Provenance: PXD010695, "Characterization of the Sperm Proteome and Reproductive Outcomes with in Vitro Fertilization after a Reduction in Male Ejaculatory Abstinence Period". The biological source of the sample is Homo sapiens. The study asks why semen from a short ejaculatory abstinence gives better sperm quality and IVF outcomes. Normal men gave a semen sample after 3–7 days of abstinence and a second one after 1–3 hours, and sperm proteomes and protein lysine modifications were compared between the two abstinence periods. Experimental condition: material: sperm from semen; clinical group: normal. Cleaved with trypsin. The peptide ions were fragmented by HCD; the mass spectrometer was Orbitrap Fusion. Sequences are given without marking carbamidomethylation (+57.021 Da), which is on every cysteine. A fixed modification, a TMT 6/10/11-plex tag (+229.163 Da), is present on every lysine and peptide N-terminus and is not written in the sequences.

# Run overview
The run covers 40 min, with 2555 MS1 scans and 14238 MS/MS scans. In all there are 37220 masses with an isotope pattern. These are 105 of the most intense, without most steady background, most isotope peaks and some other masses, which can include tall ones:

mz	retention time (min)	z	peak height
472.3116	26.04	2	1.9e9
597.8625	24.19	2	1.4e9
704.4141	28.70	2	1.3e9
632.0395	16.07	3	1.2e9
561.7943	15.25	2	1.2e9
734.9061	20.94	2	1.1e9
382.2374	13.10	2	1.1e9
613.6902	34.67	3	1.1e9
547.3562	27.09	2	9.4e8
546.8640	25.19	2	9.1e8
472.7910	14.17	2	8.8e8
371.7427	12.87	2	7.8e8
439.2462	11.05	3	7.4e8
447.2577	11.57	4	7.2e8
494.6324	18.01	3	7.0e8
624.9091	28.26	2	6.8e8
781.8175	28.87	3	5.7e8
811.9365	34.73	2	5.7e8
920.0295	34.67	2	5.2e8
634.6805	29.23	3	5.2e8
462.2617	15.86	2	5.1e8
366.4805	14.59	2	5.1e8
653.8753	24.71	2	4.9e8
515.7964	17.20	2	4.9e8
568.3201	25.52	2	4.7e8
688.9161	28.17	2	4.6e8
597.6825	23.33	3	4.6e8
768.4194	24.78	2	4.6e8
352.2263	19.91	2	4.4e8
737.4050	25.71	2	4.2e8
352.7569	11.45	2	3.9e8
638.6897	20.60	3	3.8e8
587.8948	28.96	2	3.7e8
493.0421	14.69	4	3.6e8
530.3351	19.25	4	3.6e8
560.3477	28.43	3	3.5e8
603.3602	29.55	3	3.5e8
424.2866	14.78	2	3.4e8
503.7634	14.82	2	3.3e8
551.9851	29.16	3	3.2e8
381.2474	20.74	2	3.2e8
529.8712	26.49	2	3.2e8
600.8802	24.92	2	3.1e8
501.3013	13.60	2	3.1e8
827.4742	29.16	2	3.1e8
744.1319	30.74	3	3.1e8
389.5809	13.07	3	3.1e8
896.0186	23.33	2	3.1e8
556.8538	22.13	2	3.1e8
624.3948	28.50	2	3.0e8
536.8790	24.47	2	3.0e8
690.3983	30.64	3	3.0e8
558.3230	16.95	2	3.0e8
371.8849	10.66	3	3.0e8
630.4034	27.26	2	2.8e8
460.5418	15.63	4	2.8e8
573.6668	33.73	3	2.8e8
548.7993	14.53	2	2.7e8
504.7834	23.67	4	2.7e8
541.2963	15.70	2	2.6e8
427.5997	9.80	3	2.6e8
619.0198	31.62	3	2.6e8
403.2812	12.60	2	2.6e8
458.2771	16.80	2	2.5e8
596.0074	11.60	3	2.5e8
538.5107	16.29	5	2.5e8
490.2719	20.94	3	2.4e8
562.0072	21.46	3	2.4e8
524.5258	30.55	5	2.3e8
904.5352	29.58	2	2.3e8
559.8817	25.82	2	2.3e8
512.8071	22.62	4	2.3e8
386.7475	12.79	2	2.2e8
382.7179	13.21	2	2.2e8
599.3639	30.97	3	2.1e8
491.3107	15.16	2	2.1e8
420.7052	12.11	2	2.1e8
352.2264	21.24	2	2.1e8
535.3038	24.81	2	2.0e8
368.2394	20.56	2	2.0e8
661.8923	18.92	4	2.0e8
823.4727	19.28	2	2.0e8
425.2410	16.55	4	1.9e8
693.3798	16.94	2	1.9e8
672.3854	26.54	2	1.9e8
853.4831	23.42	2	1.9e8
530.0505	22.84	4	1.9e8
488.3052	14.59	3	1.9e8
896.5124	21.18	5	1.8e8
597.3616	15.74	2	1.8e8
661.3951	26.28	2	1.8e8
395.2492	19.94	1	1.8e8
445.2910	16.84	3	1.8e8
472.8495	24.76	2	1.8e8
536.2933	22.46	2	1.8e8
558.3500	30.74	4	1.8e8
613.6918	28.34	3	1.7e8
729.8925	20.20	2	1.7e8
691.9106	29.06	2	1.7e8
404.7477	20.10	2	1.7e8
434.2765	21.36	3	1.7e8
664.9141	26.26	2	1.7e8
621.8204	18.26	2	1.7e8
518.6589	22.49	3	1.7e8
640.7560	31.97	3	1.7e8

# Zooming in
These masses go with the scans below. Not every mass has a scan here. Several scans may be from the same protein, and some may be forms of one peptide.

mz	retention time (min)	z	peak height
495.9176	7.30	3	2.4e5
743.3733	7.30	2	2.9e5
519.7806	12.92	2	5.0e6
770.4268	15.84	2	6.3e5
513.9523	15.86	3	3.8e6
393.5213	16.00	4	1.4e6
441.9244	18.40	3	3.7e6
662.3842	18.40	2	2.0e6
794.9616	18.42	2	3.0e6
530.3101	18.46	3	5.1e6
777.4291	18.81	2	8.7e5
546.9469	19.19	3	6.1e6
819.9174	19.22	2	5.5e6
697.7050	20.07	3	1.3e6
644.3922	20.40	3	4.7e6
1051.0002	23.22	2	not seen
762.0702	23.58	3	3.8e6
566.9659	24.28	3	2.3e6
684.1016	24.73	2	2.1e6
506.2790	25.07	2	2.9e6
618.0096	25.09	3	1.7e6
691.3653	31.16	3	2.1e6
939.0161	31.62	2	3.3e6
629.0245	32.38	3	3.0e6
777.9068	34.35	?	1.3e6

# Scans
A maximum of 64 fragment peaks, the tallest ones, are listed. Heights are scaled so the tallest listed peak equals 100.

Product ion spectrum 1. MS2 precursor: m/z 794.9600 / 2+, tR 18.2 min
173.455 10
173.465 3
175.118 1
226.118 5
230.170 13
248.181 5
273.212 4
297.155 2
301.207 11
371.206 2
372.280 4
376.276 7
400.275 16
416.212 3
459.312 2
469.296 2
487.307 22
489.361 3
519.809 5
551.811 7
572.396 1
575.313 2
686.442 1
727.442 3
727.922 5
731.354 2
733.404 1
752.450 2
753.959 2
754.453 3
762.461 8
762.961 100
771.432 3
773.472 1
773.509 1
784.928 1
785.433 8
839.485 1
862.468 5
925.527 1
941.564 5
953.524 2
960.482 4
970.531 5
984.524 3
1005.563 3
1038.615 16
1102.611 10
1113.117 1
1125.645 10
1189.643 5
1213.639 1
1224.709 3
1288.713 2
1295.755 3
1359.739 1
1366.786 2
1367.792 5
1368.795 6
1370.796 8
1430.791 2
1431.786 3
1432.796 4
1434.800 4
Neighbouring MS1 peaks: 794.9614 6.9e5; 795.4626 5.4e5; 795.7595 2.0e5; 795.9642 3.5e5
Assignments: cleaved tag 230.17; a(1) 273.21; b(1) 301.21; a(2) 372.28; y(1) 376.28; b(2) 400.28; a(3) 459.31; b(3)-H2O 469.30; b(3) 487.31; y(2) 489.36; y(8)-CH4SO²⁺ 519.81; y(8)²⁺ 551.81; y(3)-CH4SO 572.40; y(4)-CH4SO 686.44; y(4)-NH3 733.40; b(6) 752.45; precursor-CH4SO²⁺ 762.96; y(5)-CH4SO 773.47; b(7) 839.49; a(8) 925.53; y(7)-CH4SO 941.56; b(8) 953.52; y(7) 1005.56; y(8)-CH4SO 1038.62; y(8) 1102.61; y(9)-CH4SO 1125.65; y(9) 1189.64; b(10) 1213.64; y(10)-CH4SO 1224.71; y(10) 1288.71
Leading candidate: AVSPPASNM[+15.9949]LK 99%
From: Cysteine-rich secretory protein 2 (CRISP2, P16562)

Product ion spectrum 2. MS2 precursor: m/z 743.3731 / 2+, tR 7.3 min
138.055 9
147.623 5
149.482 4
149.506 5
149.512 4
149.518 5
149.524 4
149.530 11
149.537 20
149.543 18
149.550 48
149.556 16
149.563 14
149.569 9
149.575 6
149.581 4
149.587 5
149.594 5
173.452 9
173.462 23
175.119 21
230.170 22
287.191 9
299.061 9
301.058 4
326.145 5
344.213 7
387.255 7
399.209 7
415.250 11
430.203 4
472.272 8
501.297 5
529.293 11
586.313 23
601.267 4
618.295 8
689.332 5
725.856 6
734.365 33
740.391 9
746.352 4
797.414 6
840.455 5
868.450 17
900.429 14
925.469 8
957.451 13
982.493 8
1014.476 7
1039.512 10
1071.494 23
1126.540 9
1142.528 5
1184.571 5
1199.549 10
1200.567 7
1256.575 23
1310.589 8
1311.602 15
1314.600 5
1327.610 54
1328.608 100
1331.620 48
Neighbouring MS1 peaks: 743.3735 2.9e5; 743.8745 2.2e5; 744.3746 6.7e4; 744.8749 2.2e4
Assignments: y(1) 175.12; cleaved tag 230.17; b(1) 287.19; b(2) 344.21; a(3) 387.26; b(3) 415.25; y(4)-NH3 430.20; b(4) 472.27; a(5) 501.30; b(5) 529.29; b(6) 586.31; y(7)-NH3 601.27; y(7) 618.30; y(8) 689.33; precursor-H2O²⁺ 734.37; b(8) 740.39; y(9) 746.35; b(9) 797.41; a(10) 840.46; b(10) 868.45; y(11) 900.43; b(11) 925.47; y(12) 957.45; b(12) 982.49; y(13) 1014.48; b(13) 1039.51; y(14) 1071.49; b(14) 1126.54; y(15) 1142.53; y(16) 1199.55
Leading candidate: GGAGGGPGGAGGGSGQR 99%
From: Phosphofurin acidic cluster sorting protein 1 (PACS1, Q6VY07)

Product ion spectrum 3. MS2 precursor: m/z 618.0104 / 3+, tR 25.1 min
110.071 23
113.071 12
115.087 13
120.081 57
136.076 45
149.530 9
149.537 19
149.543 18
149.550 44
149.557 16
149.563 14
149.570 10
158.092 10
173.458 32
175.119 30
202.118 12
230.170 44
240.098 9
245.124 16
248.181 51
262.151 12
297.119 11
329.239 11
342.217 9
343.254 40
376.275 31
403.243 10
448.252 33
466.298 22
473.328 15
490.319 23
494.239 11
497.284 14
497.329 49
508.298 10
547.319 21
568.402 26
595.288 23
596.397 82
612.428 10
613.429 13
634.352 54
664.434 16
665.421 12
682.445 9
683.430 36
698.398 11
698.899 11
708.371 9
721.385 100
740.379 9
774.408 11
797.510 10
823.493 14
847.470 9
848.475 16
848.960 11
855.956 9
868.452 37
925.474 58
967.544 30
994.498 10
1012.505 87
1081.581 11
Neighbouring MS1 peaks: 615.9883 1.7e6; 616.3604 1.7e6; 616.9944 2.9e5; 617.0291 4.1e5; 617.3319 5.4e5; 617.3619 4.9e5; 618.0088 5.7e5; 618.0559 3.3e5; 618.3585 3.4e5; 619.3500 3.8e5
Assignments: F immonium 120.08; y(1)-NH3 158.09; y(1) 175.12; cleaved tag 230.17; y(2)-NH3 245.12; y(2) 262.15; b(1) 343.25; y(4) 448.25; internal PGVSR 497.28; b(3) 497.33; y(5) 547.32; a(4) 568.40; b(4) 596.40; y(6) 634.35; b(5)-H2O 665.42; b(5) 683.43; y(7) 721.39; y(8) 868.45; y(9) 925.47; y(10)-H2O 994.50; y(10) 1012.51
Leading candidate: LPGVSRSGFSSVSVSR with an M+1 precursor 90%
From: Keratin, type II cytoskeletal 6A (KRT6A, P02538) (or a close relative), a common contaminant

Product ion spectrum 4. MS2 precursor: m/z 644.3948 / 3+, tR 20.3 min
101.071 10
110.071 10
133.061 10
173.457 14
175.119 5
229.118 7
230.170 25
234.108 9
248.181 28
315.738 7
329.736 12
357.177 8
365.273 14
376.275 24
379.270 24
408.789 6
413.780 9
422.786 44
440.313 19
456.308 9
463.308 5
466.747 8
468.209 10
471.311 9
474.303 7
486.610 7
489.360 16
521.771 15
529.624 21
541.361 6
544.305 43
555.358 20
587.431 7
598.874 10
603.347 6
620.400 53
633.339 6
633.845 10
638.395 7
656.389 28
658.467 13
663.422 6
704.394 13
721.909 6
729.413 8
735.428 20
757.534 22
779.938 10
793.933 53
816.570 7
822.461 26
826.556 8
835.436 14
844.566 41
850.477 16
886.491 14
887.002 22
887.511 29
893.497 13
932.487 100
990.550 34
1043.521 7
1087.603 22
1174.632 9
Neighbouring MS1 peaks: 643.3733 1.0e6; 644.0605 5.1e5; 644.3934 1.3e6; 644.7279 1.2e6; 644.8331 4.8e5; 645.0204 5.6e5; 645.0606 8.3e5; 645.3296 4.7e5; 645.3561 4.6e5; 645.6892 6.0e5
Assignments: cleaved tag 230.17; b(2)²⁺ 329.74; y(1) 376.28; b(3)²⁺ 379.27; b(4)-H2O²⁺ 413.78; b(4)²⁺ 422.79; internal PPASN[+0.9840] 468.21; b(5)²⁺ 471.31; y(2) 489.36; y(8)²⁺ 544.31; b(7)²⁺ 555.36; b(1) 587.43; b(8)²⁺ 598.87; y(3) 620.40; b(9)²⁺ 656.39; b(2) 658.47; b(10)²⁺ 721.91; y(4) 735.43; b(3) 757.53; a(4) 816.57; y(5) 822.46; b(4)-H2O 826.56; b(4) 844.57; y(6) 893.50; y(7) 990.55; y(8) 1087.60; y(9) 1174.63
Leading candidate: KAVSPPASN[+0.9840]MLK 99%
From: Cysteine-rich secretory protein 2 (CRISP2, P16562)

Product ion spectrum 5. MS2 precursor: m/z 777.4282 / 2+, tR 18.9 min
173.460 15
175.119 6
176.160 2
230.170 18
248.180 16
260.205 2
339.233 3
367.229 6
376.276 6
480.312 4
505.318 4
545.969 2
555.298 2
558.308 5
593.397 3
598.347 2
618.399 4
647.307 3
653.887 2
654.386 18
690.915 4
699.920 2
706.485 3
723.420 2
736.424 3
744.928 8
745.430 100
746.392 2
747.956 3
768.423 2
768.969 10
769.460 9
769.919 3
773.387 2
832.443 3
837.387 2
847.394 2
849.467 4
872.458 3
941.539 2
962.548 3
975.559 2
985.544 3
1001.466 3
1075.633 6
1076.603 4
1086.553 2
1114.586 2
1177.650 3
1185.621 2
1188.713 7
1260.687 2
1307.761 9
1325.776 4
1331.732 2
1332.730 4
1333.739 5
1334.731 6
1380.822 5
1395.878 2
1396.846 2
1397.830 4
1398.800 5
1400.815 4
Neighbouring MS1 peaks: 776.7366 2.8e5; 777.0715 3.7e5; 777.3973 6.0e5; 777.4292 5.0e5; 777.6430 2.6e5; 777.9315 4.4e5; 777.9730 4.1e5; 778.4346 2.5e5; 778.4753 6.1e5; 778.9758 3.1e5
Assignments: cleaved tag 230.17; y(1) 376.28; y(2) 505.32; y(3) 618.40; precursor-CH4SO²⁺ 745.43; precursor-H2O²⁺ 768.42; b(5)-CH4SO 773.39; b(5) 837.39; b(6)-CH4SO 872.46; y(6) 975.56; b(7)-CH4SO 985.54; y(7) 1076.60; b(8)-CH4SO 1114.59; y(8) 1177.65
Leading candidate: M[+15.9949]TTEEVIEK 90%
From: EF-hand calcium-binding domain-containing protein 6 (EFCAB6, Q5THR3)

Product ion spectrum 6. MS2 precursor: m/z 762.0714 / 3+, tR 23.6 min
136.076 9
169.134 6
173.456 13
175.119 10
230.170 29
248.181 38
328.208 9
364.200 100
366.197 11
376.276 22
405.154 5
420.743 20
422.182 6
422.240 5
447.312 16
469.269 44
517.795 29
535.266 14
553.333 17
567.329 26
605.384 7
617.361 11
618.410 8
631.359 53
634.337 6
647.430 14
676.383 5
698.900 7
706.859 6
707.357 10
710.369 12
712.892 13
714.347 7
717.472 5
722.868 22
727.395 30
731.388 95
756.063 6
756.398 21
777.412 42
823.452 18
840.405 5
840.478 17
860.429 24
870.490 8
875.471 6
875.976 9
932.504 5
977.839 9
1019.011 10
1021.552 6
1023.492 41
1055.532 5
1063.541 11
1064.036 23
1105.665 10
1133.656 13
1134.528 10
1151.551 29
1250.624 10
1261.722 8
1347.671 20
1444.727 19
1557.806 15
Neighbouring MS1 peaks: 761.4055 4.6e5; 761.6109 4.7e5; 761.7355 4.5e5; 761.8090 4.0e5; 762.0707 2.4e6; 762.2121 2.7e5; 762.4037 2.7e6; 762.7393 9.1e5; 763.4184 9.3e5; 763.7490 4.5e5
Assignments: Y immonium 136.08; y(1) 175.12; cleaved tag 230.17; b(4)²⁺ 364.20; y(6)²⁺ 366.20; y(3)-NH3 405.15; b(5)²⁺ 420.74; y(3) 422.18; internal PPVQ 422.24; b(6)²⁺ 469.27; b(7)²⁺ 517.80; y(4) 535.27; b(8)²⁺ 567.33; b(9)²⁺ 631.36; y(5) 634.34; b(4)-NH3 710.37; b(10)²⁺ 712.89; internal PPVQYE 714.35; y(12)²⁺ 722.87; b(4) 727.40; y(6) 731.39; precursor-H2O³⁺ 756.06; precursor-NH3³⁺ 756.40; b(11)²⁺ 777.41; b(5)-NH3 823.45; b(5) 840.48; y(7) 860.43; b(13)²⁺ 875.47; b(13)²⁺ isotope 875.98; y(8) 1023.49; b(8) 1133.66; y(9)-NH3 1134.53; y(9) 1151.55; y(10) 1250.62; y(11) 1347.67; y(12) 1444.73; y(13) 1557.81
Leading candidate: ERPDLPPVQYEPVLCSR 98%
From: Protein transport protein Sec23B (SEC23B, Q15437)

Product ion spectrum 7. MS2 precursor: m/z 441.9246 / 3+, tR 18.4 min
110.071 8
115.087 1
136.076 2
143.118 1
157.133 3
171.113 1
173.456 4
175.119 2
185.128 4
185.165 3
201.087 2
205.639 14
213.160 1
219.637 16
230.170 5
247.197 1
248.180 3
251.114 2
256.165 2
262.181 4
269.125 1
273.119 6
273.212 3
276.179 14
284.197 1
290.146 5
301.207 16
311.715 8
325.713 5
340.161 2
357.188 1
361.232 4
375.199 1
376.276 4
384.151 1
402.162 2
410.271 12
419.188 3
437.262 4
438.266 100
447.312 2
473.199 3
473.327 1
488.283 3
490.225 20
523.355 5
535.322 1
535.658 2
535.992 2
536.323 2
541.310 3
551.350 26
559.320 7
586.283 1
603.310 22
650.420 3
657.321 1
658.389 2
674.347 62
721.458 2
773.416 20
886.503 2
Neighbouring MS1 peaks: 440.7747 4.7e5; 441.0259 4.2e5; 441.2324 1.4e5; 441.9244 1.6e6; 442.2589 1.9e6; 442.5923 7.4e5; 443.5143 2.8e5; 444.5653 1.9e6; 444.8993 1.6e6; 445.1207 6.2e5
Assignments: H immonium 110.07; internal VA-CO 143.12; internal AL-CO 157.13; internal VA 171.11; internal AL 185.13; internal LV-CO 185.17; internal AE 201.09; internal LV 213.16; b(2)²⁺ 219.64; cleaved tag 230.17; internal ALA 256.17; y(2)-NH3 273.12; a(1) 273.21; b(3)²⁺ 276.18; internal LVA 284.20; y(2) 290.15; b(1) 301.21; b(4)²⁺ 325.71; internal AER 357.19; b(5)²⁺ 361.23; y(3)-NH3 402.16; a(2) 410.27; y(3) 419.19; b(2) 438.27; y(4)-NH3 473.20; y(4) 490.23; a(3) 523.36; b(3) 551.35; y(5)-NH3 586.28; y(5) 603.31; b(4) 650.42; y(6)-NH3 657.32; y(6) 674.35; b(5) 721.46; y(7) 773.42; y(8) 886.50
Leading candidate: AHLVALAERD 99%
From: Proteasome subunit alpha type-6 (PSMA6, P60900)

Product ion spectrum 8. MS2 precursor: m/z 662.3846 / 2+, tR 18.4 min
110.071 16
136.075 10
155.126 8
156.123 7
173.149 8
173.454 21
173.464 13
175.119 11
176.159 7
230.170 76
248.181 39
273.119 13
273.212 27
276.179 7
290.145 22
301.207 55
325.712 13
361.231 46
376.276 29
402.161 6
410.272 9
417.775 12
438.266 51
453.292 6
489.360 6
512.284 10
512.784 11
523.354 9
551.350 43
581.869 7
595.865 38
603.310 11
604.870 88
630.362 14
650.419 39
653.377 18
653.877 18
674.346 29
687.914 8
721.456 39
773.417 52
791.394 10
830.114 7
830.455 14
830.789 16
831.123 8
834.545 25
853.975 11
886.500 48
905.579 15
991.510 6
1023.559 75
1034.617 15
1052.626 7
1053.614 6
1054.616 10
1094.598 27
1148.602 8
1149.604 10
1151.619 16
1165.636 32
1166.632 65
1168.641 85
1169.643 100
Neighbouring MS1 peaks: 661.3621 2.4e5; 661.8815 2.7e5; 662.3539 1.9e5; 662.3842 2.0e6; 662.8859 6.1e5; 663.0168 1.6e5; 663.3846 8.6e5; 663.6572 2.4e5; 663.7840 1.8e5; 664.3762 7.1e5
The same neutral mass as scan 7, in a different charge state and at about the same time. Recurring here: that scan's b(4), b(5), b(5)²⁺, y(2), y(5), y(6), y(7) and y(8).
Assignments: H immonium 110.07; cleaved tag 230.17; y(2)-NH3 273.12; a(1) 273.21; y(2) 290.15; b(1) 301.21; b(5)²⁺ 361.23; y(3)-NH3 402.16; a(2) 410.27; b(6)²⁺ 417.78; b(2) 438.27; b(7)²⁺ 453.29; y(9)²⁺ 512.28; y(9)²⁺ isotope 512.78; a(3) 523.35; b(3) 551.35; b(9)²⁺ 595.87; y(5) 603.31; b(4) 650.42; precursor-H2O²⁺ 653.38; precursor-H2O²⁺ isotope 653.88; y(6) 674.35; b(5) 721.46; y(7) 773.42; b(6) 834.55; y(8) 886.50; b(7) 905.58; y(9) 1023.56; b(8) 1034.62
Leading candidate: AHLVALAERD 99%
From: Proteasome subunit alpha type-6 (PSMA6, P60900)

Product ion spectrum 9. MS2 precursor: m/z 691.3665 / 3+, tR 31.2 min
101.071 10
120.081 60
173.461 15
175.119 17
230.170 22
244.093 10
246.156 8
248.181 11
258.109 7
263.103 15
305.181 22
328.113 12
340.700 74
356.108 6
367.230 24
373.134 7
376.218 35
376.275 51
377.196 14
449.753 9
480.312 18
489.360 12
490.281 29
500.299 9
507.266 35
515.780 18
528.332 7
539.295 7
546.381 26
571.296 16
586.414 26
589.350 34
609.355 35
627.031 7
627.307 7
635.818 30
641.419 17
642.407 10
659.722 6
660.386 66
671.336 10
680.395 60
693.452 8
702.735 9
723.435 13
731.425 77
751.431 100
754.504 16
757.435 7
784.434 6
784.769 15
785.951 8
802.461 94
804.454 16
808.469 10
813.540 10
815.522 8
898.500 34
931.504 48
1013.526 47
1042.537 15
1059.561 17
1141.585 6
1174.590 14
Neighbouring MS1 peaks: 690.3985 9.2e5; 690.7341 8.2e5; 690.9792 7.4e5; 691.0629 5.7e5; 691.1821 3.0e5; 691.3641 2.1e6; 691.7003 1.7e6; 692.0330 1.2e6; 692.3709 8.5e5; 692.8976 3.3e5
Assignments: Q immonium 101.07; F immonium 120.08; y(1) 175.12; cleaved tag 230.17; internal DQ 244.09; y(2) 246.16; internal QE 258.11; internal FD 263.10; b(3)²⁺ 305.18; b(4)²⁺ 340.70; b(1) 367.23; internal DQE 373.13; b(5)²⁺ 376.22; y(3) 377.20; b(6)²⁺ 449.75; b(2) 480.31; y(4) 490.28; b(7)²⁺ 507.27; b(8)²⁺ 571.30; y(5) 589.35; b(3) 609.36; b(9)-NH3²⁺ 627.31; b(9)²⁺ 635.82; y(6) 660.39; b(10)²⁺ 671.34; b(4) 680.40; a(5) 723.44; y(7) 731.43; b(5) 751.43; y(8) 802.46; b(6) 898.50; y(9) 931.50; b(7) 1013.53; y(10)-NH3 1042.54; y(10) 1059.56; b(8) 1141.59; y(11) 1174.59
Leading candidate: HIEAAFDQEAAAVLMAR 99%
From: Protein transport protein Sec23B (SEC23B, Q15437)

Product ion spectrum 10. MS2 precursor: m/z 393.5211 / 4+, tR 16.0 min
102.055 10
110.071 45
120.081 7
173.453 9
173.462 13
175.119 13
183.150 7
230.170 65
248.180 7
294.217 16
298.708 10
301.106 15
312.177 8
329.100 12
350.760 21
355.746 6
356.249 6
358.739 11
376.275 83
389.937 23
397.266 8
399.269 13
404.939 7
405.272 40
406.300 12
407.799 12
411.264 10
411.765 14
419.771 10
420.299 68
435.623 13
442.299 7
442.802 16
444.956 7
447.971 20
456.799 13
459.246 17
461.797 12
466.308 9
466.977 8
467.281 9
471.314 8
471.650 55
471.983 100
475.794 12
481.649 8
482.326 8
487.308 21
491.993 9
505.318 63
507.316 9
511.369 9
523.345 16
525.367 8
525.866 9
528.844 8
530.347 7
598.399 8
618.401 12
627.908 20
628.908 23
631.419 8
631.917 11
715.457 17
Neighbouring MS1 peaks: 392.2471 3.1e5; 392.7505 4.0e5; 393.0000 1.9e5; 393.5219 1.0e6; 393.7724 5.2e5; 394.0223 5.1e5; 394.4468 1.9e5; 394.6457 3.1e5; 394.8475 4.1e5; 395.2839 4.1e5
Assignments: E immonium 102.06; cleaved tag 230.17; b(1)²⁺ 294.22; b(2)²⁺ 350.76; y(1) 376.28; b(6)³⁺ 399.27; b(3)-NH3²⁺ 420.30; y(2)-H2O 487.31; y(2) 505.32; b(5)-NH3²⁺ 525.37; b(5)-NH3²⁺ isotope 525.87; b(6)²⁺ 598.40; y(3) 618.40; y(4) 715.46
Leading candidate: KIRPLEK 99%
From: Oxysterol-binding protein-related protein 10 (OSBPL10, Q9BXB5)

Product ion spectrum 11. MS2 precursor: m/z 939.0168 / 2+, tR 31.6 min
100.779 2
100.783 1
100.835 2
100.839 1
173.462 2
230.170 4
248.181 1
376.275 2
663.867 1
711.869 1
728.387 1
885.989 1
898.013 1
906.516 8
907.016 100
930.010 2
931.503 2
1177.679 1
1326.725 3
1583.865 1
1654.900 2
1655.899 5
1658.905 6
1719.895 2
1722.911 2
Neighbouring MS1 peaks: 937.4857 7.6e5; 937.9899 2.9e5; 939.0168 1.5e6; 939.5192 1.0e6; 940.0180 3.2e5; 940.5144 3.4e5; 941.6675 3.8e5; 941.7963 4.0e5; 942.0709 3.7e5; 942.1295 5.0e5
Assignments: none made
Leading candidate: unassigned

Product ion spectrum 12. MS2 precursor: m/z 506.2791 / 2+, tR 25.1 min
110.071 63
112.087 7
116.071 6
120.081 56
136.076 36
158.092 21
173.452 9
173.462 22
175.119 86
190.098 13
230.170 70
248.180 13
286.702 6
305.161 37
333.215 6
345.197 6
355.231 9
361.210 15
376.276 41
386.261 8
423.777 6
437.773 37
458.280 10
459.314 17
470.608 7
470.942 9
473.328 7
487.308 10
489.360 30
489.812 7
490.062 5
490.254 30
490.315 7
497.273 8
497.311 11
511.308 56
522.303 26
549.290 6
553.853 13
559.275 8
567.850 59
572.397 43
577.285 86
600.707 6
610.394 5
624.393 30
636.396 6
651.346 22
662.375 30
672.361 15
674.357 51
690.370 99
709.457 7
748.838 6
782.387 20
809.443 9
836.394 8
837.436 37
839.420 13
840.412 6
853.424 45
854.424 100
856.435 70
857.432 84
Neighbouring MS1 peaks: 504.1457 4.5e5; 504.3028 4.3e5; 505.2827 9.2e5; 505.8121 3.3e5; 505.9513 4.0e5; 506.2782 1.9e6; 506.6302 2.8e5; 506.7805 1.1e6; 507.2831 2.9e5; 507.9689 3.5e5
Assignments: none made
Leading candidate: unknown

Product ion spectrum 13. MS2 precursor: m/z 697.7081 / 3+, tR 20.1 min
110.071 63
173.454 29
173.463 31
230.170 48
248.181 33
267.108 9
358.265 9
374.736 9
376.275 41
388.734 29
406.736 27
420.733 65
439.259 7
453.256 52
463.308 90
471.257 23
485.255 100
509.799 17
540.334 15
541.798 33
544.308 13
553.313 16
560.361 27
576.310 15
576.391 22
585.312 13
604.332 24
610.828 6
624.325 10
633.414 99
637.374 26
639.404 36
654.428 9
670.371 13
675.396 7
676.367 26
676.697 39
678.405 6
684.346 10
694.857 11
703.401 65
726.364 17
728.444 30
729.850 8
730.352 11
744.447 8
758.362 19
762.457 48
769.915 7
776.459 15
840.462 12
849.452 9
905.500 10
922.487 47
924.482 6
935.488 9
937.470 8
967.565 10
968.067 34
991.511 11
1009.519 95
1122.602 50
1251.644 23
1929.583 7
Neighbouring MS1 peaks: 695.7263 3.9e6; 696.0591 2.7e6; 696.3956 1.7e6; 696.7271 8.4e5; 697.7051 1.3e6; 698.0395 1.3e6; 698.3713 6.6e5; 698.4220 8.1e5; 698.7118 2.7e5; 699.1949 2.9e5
Assignments: H immonium 110.07; cleaved tag 230.17; internal HE 267.11; y(1)-H2O 358.27; y(1) 376.28; b(5)²⁺ 420.73; y(2) 463.31; b(6)²⁺ 485.26; b(3)-CH4SO 540.33; b(7)²⁺ 541.80; b(8)-H2O²⁺ 576.31; y(3) 576.39; b(8)²⁺ 585.31; b(3) 604.33; y(4) 633.41; b(4)-CH4SO 639.40; precursor-CH4SO³⁺ 676.37; precursor-CH4SO³⁺ isotope 676.70; y(10)²⁺ 694.86; b(4) 703.40; b(10)²⁺ 729.85; b(10)²⁺ isotope 730.35; y(5)-H2O 744.45; b(11)²⁺ 758.36; y(5) 762.46; b(5)-CH4SO 776.46; b(5) 840.46; b(6)-CH4SO 905.50; y(6) 922.49; y(7)-H2O 991.51; y(7) 1009.52; y(8) 1122.60; y(9) 1251.64
Leading candidate: M[+15.9949]VQVHELSCEGISK 99%
From: Protein transport protein Sec23B (SEC23B, Q15437)

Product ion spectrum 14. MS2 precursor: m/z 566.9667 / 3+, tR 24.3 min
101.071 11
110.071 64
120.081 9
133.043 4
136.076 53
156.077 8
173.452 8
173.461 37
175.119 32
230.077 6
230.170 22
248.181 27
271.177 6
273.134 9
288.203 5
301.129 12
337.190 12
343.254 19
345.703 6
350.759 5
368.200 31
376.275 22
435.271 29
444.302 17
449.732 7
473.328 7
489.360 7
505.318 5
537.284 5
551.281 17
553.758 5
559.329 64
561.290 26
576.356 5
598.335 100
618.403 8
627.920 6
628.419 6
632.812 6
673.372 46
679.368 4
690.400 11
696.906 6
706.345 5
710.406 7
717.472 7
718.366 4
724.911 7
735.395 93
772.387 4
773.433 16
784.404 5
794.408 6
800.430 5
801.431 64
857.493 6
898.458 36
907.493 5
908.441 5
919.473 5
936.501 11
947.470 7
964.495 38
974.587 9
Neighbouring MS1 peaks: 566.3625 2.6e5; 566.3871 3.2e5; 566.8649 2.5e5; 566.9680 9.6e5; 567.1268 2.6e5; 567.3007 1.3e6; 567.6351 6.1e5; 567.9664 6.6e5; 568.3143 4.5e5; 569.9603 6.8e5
Assignments: Q immonium 101.07; H immonium 110.07; F immonium 120.08; Y immonium 136.08; y(1) 175.12; internal DN 230.08; cleaved tag 230.17; y(2)-NH3 271.18; internal YH-CO 273.13; y(2) 288.20; internal YH 301.13; b(1) 343.25; y(5)²⁺ 368.20; y(3) 435.27; b(2) 444.30; y(6)²⁺ 449.73; b(7)²⁺ 551.28; b(3) 559.33; precursor-NH3³⁺ 561.29; y(4) 598.34; b(8)²⁺ 632.81; b(4) 673.37; b(9)²⁺ 706.35; y(5)-NH3 718.37; y(5) 735.40; a(5) 773.43; b(5)-NH3 784.40; b(5) 801.43; y(6) 898.46; a(6) 936.50; b(6)-NH3 947.47; b(6) 964.50
Leading candidate: LTDNQYHYFLR 99%
From: EF-hand calcium-binding domain-containing protein 6 (EFCAB6, Q5THR3)

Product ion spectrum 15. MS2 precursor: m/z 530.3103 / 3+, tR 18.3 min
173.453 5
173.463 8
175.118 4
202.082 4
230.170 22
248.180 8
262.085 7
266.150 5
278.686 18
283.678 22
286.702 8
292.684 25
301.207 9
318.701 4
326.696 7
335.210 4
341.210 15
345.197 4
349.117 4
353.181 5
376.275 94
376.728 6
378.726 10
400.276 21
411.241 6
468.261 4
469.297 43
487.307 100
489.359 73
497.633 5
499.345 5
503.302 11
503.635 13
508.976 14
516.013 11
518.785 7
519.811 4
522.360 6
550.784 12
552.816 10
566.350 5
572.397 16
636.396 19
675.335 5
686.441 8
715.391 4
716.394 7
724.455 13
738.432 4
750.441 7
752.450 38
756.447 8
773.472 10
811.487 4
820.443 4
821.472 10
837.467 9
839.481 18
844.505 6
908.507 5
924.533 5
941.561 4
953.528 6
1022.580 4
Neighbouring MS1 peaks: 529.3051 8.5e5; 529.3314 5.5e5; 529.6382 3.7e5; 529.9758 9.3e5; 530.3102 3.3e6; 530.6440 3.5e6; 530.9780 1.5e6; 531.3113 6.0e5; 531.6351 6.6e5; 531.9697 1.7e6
Same neutral mass as scan 1, in a different charge state and at about the same time. Recurring here: scan 1's b(1), b(2), b(3), b(6), b(7), b(8), y(1) and y(2).
Assignments: internal SN 202.08; cleaved tag 230.17; internal NM[+15.9949] 262.09; internal PPA 266.15; y(3)-CH4SO²⁺ 286.70; b(1) 301.21; y(3)²⁺ 318.70; internal SNM[+15.9949] 349.12; internal SPPA 353.18; y(1) 376.28; b(2) 400.28; b(3)-H2O 469.30; b(3) 487.31; y(2) 489.36; precursor-CH4SO³⁺ 508.98; b(4)-H2O 566.35; y(3)-CH4SO 572.40; y(3) 636.40; y(4)-CH4SO 686.44; a(6) 724.46; y(4) 750.44; b(6) 752.45; y(5)-CH4SO 773.47; a(7) 811.49; y(5)-NH3 820.44; b(7)-H2O 821.47; y(5) 837.47; b(7) 839.48; y(6)-CH4SO 844.51; y(6) 908.51; y(7)-CH4SO 941.56; b(8) 953.53
Leading candidate: AVSPPASNM[+15.9949]LK 99%
From: Cysteine-rich secretory protein 2 (CRISP2, P16562)

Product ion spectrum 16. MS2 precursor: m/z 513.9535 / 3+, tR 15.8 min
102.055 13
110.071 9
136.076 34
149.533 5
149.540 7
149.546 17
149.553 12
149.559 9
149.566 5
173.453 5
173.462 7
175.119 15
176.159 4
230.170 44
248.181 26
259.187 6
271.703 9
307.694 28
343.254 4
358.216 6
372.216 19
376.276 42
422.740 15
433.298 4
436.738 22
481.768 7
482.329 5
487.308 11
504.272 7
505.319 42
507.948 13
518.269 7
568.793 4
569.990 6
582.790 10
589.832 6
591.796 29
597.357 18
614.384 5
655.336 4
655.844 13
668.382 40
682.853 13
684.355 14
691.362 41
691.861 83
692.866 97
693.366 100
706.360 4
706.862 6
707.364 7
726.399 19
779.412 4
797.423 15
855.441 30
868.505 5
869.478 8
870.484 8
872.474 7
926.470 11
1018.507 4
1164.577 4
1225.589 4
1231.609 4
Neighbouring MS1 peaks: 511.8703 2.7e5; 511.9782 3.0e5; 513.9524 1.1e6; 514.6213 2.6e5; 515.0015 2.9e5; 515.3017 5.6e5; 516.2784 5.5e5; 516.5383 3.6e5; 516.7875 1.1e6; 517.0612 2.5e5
Assignments: E immonium 102.06; Y immonium 136.08; cleaved tag 230.17; b(3)²⁺ 307.69; b(1) 343.25; b(4)²⁺ 372.22; y(1) 376.28; b(5)²⁺ 436.74; b(2)-NH3 482.33; y(2)-H2O 487.31; y(2) 505.32; precursor-H2O³⁺ 507.95; b(6)²⁺ 518.27; b(7)²⁺ 582.79; b(3)-NH3 597.36; b(3) 614.38; y(3) 668.38; b(4)-NH3 726.40; y(4)-H2O 779.41; y(4) 797.42; b(5)-NH3 855.44; b(5) 872.47; y(5) 926.47; b(6)-NH3 1018.51; b(7) 1164.58
Leading candidate: LRDEEYEK 99%
From: EF-hand calcium-binding domain-containing protein 6 (EFCAB6, Q5THR3)

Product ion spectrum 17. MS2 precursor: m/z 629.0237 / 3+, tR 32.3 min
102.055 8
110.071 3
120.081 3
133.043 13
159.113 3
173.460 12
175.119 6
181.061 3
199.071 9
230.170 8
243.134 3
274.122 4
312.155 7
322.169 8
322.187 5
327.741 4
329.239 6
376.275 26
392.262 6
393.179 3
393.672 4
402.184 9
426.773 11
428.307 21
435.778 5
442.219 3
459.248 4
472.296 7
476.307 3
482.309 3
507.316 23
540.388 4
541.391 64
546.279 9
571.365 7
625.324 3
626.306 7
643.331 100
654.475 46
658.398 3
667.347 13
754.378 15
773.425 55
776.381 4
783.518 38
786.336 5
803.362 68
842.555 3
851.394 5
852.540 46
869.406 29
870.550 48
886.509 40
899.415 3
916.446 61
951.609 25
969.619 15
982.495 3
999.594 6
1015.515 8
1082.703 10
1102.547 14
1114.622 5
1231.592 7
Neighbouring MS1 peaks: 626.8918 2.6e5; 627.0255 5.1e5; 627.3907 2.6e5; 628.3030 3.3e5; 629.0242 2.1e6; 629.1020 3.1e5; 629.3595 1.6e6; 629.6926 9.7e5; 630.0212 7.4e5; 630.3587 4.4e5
Assignments: E immonium 102.06; H immonium 110.07; F immonium 120.08; C(cam) immonium 133.04; y(1) 175.12; cleaved tag 230.17; internal IE 243.13; internal LC 274.12; y(5)²⁺ 322.17; y(2) 322.19; b(1) 329.24; y(6)-H2O²⁺ 393.18; y(6)-NH3²⁺ 393.67; y(6)²⁺ 402.18; b(2) 428.31; y(3)-NH3 442.22; y(3) 459.25; b(3) 541.39; y(4) 546.28; y(5)-H2O 625.32; y(5)-NH3 626.31; y(5) 643.33; b(4) 654.48; b(5) 783.52; y(6)-NH3 786.34; y(6) 803.36; a(6) 842.56; b(6)-H2O 852.54; b(6) 870.55; y(7)-NH3 899.42; y(7) 916.45; b(7)-H2O 951.61; b(7) 969.62; y(8) 1015.52; b(8) 1082.70; y(9) 1102.55; y(10) 1231.59
Leading candidate: VVIIESVLCPSHFR 99%
From: Actin-related protein 10 (ACTR10, Q9NZ32)

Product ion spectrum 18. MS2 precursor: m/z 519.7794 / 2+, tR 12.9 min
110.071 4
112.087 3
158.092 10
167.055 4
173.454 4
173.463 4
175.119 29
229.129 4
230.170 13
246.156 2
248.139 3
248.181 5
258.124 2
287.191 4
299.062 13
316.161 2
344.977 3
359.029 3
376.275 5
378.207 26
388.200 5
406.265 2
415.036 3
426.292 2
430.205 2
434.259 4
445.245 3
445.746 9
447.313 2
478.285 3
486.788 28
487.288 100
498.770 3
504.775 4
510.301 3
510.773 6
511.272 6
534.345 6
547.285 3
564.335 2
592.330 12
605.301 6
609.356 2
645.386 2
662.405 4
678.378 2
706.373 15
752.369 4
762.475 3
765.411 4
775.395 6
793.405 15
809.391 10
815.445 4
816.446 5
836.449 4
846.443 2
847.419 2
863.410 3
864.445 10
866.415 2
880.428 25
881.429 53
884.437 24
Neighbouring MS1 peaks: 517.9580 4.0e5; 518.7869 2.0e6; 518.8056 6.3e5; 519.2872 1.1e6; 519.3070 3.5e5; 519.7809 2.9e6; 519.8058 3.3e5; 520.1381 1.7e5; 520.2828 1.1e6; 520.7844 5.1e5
Assignments: R-NH3 immonium 112.09; y(1)-NH3 158.09; y(1) 175.12; y(2)-NH3 229.13; cleaved tag 230.17; y(2) 246.16; b(1) 287.19; y(3)-NH3 316.16; a(2) 406.27; y(4)-NH3 430.21; b(2) 434.26; precursor-H2O²⁺ 510.77; precursor-NH3²⁺ 511.27; a(4) 564.34; b(4) 592.33; y(6) 605.30; a(5) 678.38; b(5) 706.37; y(7) 752.37; a(6) 765.41; b(6)-H2O 775.40; b(6) 793.41; a(7) 836.45; b(7)-NH3 847.42; b(7) 864.45
Leading candidate: GFSANSAR 99%
From: Keratin, type II cytoskeletal 6A (KRT6A, P02538) (or a close relative), a common contaminant

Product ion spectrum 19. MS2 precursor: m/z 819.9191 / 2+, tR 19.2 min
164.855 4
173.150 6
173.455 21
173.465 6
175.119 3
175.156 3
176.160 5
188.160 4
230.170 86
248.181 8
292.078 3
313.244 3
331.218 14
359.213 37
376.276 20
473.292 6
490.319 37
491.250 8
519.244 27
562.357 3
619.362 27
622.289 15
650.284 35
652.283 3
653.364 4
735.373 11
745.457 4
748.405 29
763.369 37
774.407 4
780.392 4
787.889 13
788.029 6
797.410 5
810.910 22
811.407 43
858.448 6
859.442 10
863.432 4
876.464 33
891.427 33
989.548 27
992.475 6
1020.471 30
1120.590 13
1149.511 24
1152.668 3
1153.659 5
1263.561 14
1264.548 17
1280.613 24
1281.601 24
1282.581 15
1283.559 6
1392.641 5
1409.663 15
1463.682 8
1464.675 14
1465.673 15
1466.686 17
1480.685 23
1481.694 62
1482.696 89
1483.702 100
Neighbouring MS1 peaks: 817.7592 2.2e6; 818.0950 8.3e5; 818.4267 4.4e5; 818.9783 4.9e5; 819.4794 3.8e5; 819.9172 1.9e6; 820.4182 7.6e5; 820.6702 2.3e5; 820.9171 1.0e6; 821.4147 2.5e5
Assignments: cleaved tag 230.17; internal CM 292.08; a(1) 331.22; b(1) 359.21; y(1) 376.28; y(2)-NH3 473.29; y(2) 490.32; a(2) 491.25; b(2) 519.24; y(3) 619.36; a(3) 622.29; b(3) 650.28; a(4) 735.37; y(4) 748.41; b(4) 763.37; precursor-H2O²⁺ 810.91; precursor-NH3²⁺ 811.41; y(5)-H2O 858.45; y(5)-NH3 859.44; a(5) 863.43; y(5) 876.46; b(5) 891.43; y(6) 989.55; a(6) 992.48; b(6) 1020.47; y(7) 1120.59; b(7) 1149.51; b(8) 1263.56; y(8) 1280.61
Leading candidate: ECMLQEENK 99%
From: Protein chibby homolog 2 (CBY2, Q8NA61)

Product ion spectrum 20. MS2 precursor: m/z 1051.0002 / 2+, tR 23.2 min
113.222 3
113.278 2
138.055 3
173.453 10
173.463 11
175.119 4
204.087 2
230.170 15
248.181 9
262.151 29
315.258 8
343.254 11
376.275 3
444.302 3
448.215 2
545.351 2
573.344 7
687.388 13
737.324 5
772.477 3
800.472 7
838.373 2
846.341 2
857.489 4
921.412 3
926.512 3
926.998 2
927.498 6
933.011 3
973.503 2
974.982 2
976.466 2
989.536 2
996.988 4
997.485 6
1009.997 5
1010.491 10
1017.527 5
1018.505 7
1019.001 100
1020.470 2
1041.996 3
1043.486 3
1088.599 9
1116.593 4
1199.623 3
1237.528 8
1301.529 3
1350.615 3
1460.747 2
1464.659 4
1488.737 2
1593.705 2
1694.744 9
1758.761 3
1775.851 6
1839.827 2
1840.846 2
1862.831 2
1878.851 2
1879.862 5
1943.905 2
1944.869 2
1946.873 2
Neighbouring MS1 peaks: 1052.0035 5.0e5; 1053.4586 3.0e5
Assignments: y(1) 175.12; cleaved tag 230.17; y(2) 262.15; a(1) 315.26; b(1) 343.25; b(2) 444.30; y(4) 448.22; a(3) 545.35; b(3) 573.34; b(4) 687.39; y(7) 737.32; a(5) 772.48; b(5) 800.47; y(8) 838.37; b(6) 857.49; y(9)-CH4SO 921.41; b(7) 1017.53; precursor-CH4SO²⁺ 1019.00; precursor-H2O²⁺ 1042.00; a(8) 1088.60; b(8) 1116.59; b(9)-CH4SO 1199.62; y(12)-CH4SO 1237.53; y(12) 1301.53; y(13)-CH4SO 1350.62; y(14)-CH4SO 1464.66; b(12)-CH4SO 1488.74; y(15)-CH4SO 1593.71; y(16)-CH4SO 1694.74; b(15)-CH4SO 1775.85
Leading candidate: ITENIGCVM[+15.9949]TGMTADSR 99%
From: Proteasome subunit alpha type-6 (PSMA6, P60900)

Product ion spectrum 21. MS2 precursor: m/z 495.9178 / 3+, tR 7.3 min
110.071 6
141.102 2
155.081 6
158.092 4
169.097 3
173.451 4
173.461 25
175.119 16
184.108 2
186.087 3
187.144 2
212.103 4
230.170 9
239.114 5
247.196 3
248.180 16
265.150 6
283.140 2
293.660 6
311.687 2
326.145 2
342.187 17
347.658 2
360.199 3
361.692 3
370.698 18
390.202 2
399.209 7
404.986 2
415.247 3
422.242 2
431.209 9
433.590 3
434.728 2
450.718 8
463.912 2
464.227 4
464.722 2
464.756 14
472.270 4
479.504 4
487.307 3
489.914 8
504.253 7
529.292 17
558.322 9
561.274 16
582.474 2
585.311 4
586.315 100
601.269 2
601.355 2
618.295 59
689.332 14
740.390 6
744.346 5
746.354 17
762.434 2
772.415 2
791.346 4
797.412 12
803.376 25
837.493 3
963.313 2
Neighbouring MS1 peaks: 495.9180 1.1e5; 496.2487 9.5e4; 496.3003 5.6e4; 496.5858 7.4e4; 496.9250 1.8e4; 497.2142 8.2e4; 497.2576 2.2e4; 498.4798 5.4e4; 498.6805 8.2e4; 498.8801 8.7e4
The same neutral mass as scan 2, at another charge and at about the same time. Recurring here: scan 2's b(5), b(6), b(8), b(9), y(1), y(7), y(8) and y(9).
Assignments: internal GP 155.08; y(1)-NH3 158.09; y(1) 175.12; internal GQ 186.09; internal GGP 212.10; cleaved tag 230.17; internal PGGA 283.14; y(3)-H2O 342.19; y(3) 360.20; b(3) 415.25; y(11)²⁺ 450.72; b(4) 472.27; precursor-H2O³⁺ 489.91; y(5) 504.25; b(5) 529.29; a(6) 558.32; y(6) 561.27; b(6) 586.32; y(7)-NH3 601.27; y(7) 618.30; y(8) 689.33; b(8) 740.39; y(9) 746.35; b(9) 797.41; y(10) 803.38
Leading candidate: GGAGGGPGGAGGGSGQR 99%
From: Phosphofurin acidic cluster sorting protein 1 (PACS1, Q6VY07)

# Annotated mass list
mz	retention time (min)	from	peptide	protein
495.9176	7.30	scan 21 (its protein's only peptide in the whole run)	GGAGGGPGGAGGGSGQR	PACS1 (rests on one peptide)
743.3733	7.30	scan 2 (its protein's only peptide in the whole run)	GGAGGGPGGAGGGSGQR	PACS1 (rests on one peptide)
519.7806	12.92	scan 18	GFSANSAR	KRT6A (or a close relative), a contaminant
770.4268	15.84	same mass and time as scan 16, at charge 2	LRDEEYEK	EFCAB6
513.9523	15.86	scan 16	LRDEEYEK	EFCAB6
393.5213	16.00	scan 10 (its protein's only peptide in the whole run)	KIRPLEK	OSBPL10 (rests on one peptide)
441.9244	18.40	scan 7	AHLVALAERD	PSMA6
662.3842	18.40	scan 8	AHLVALAERD	PSMA6
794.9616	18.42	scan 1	AVSPPASNM[+15.9949]LK	CRISP2
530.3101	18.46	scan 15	AVSPPASNM[+15.9949]LK	CRISP2
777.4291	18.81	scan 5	M[+15.9949]TTEEVIEK	EFCAB6
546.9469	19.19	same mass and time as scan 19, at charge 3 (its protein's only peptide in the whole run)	ECMLQEENK	CBY2 (rests on one peptide)
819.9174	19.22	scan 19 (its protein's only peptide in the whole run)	ECMLQEENK	CBY2 (rests on one peptide)
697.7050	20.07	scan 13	M[+15.9949]VQVHELSCEGISK	SEC23B
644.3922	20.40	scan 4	KAVSPPASN[+0.9840]MLK	CRISP2
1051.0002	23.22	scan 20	ITENIGCVM[+15.9949]TGMTADSR	PSMA6
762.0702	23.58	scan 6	ERPDLPPVQYEPVLCSR	SEC23B
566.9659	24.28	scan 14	LTDNQYHYFLR	EFCAB6
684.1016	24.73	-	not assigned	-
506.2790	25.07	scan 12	not assigned	-
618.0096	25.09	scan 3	LPGVSRSGFSSVSVSR with an M+1 precursor	KRT6A (or a close relative), a contaminant
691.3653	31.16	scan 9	HIEAAFDQEAAAVLMAR	SEC23B
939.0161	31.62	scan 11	not assigned	-
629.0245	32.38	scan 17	VVIIESVLCPSHFR	ACTR10
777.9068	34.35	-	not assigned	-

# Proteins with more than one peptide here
- Scans 1, 4 and 15: 2 peptides of Cysteine-rich secretory protein 2 (CRISP2, P16562). These scans cover residues 49-60 of its 243 residues.
- Scans 3 and 18: 2 peptides of Keratin, type II cytoskeletal 6A (KRT6A, P02538), a common contaminant. These scans cover residues 17-40 of its 564 residues. 1 of the peptides could also come from a close relative.
- Scans 5, 14 and 16: 3 peptides of EF-hand calcium-binding domain-containing protein 6 (EFCAB6, Q5THR3). These scans cover residues 208-215, 619-627 and 1105-1115 of its 1501 residues.
- Scans 6, 9 and 13: 3 peptides of Protein transport protein Sec23B (SEC23B, Q15437). These scans cover residues 47-63, 172-185 and 514-530 of its 767 residues.
- Scans 7, 8 and 20: 2 peptides of Proteasome subunit alpha type-6 (PSMA6, P60900). These scans cover residues 72-88 and 237-246 of its 246 residues.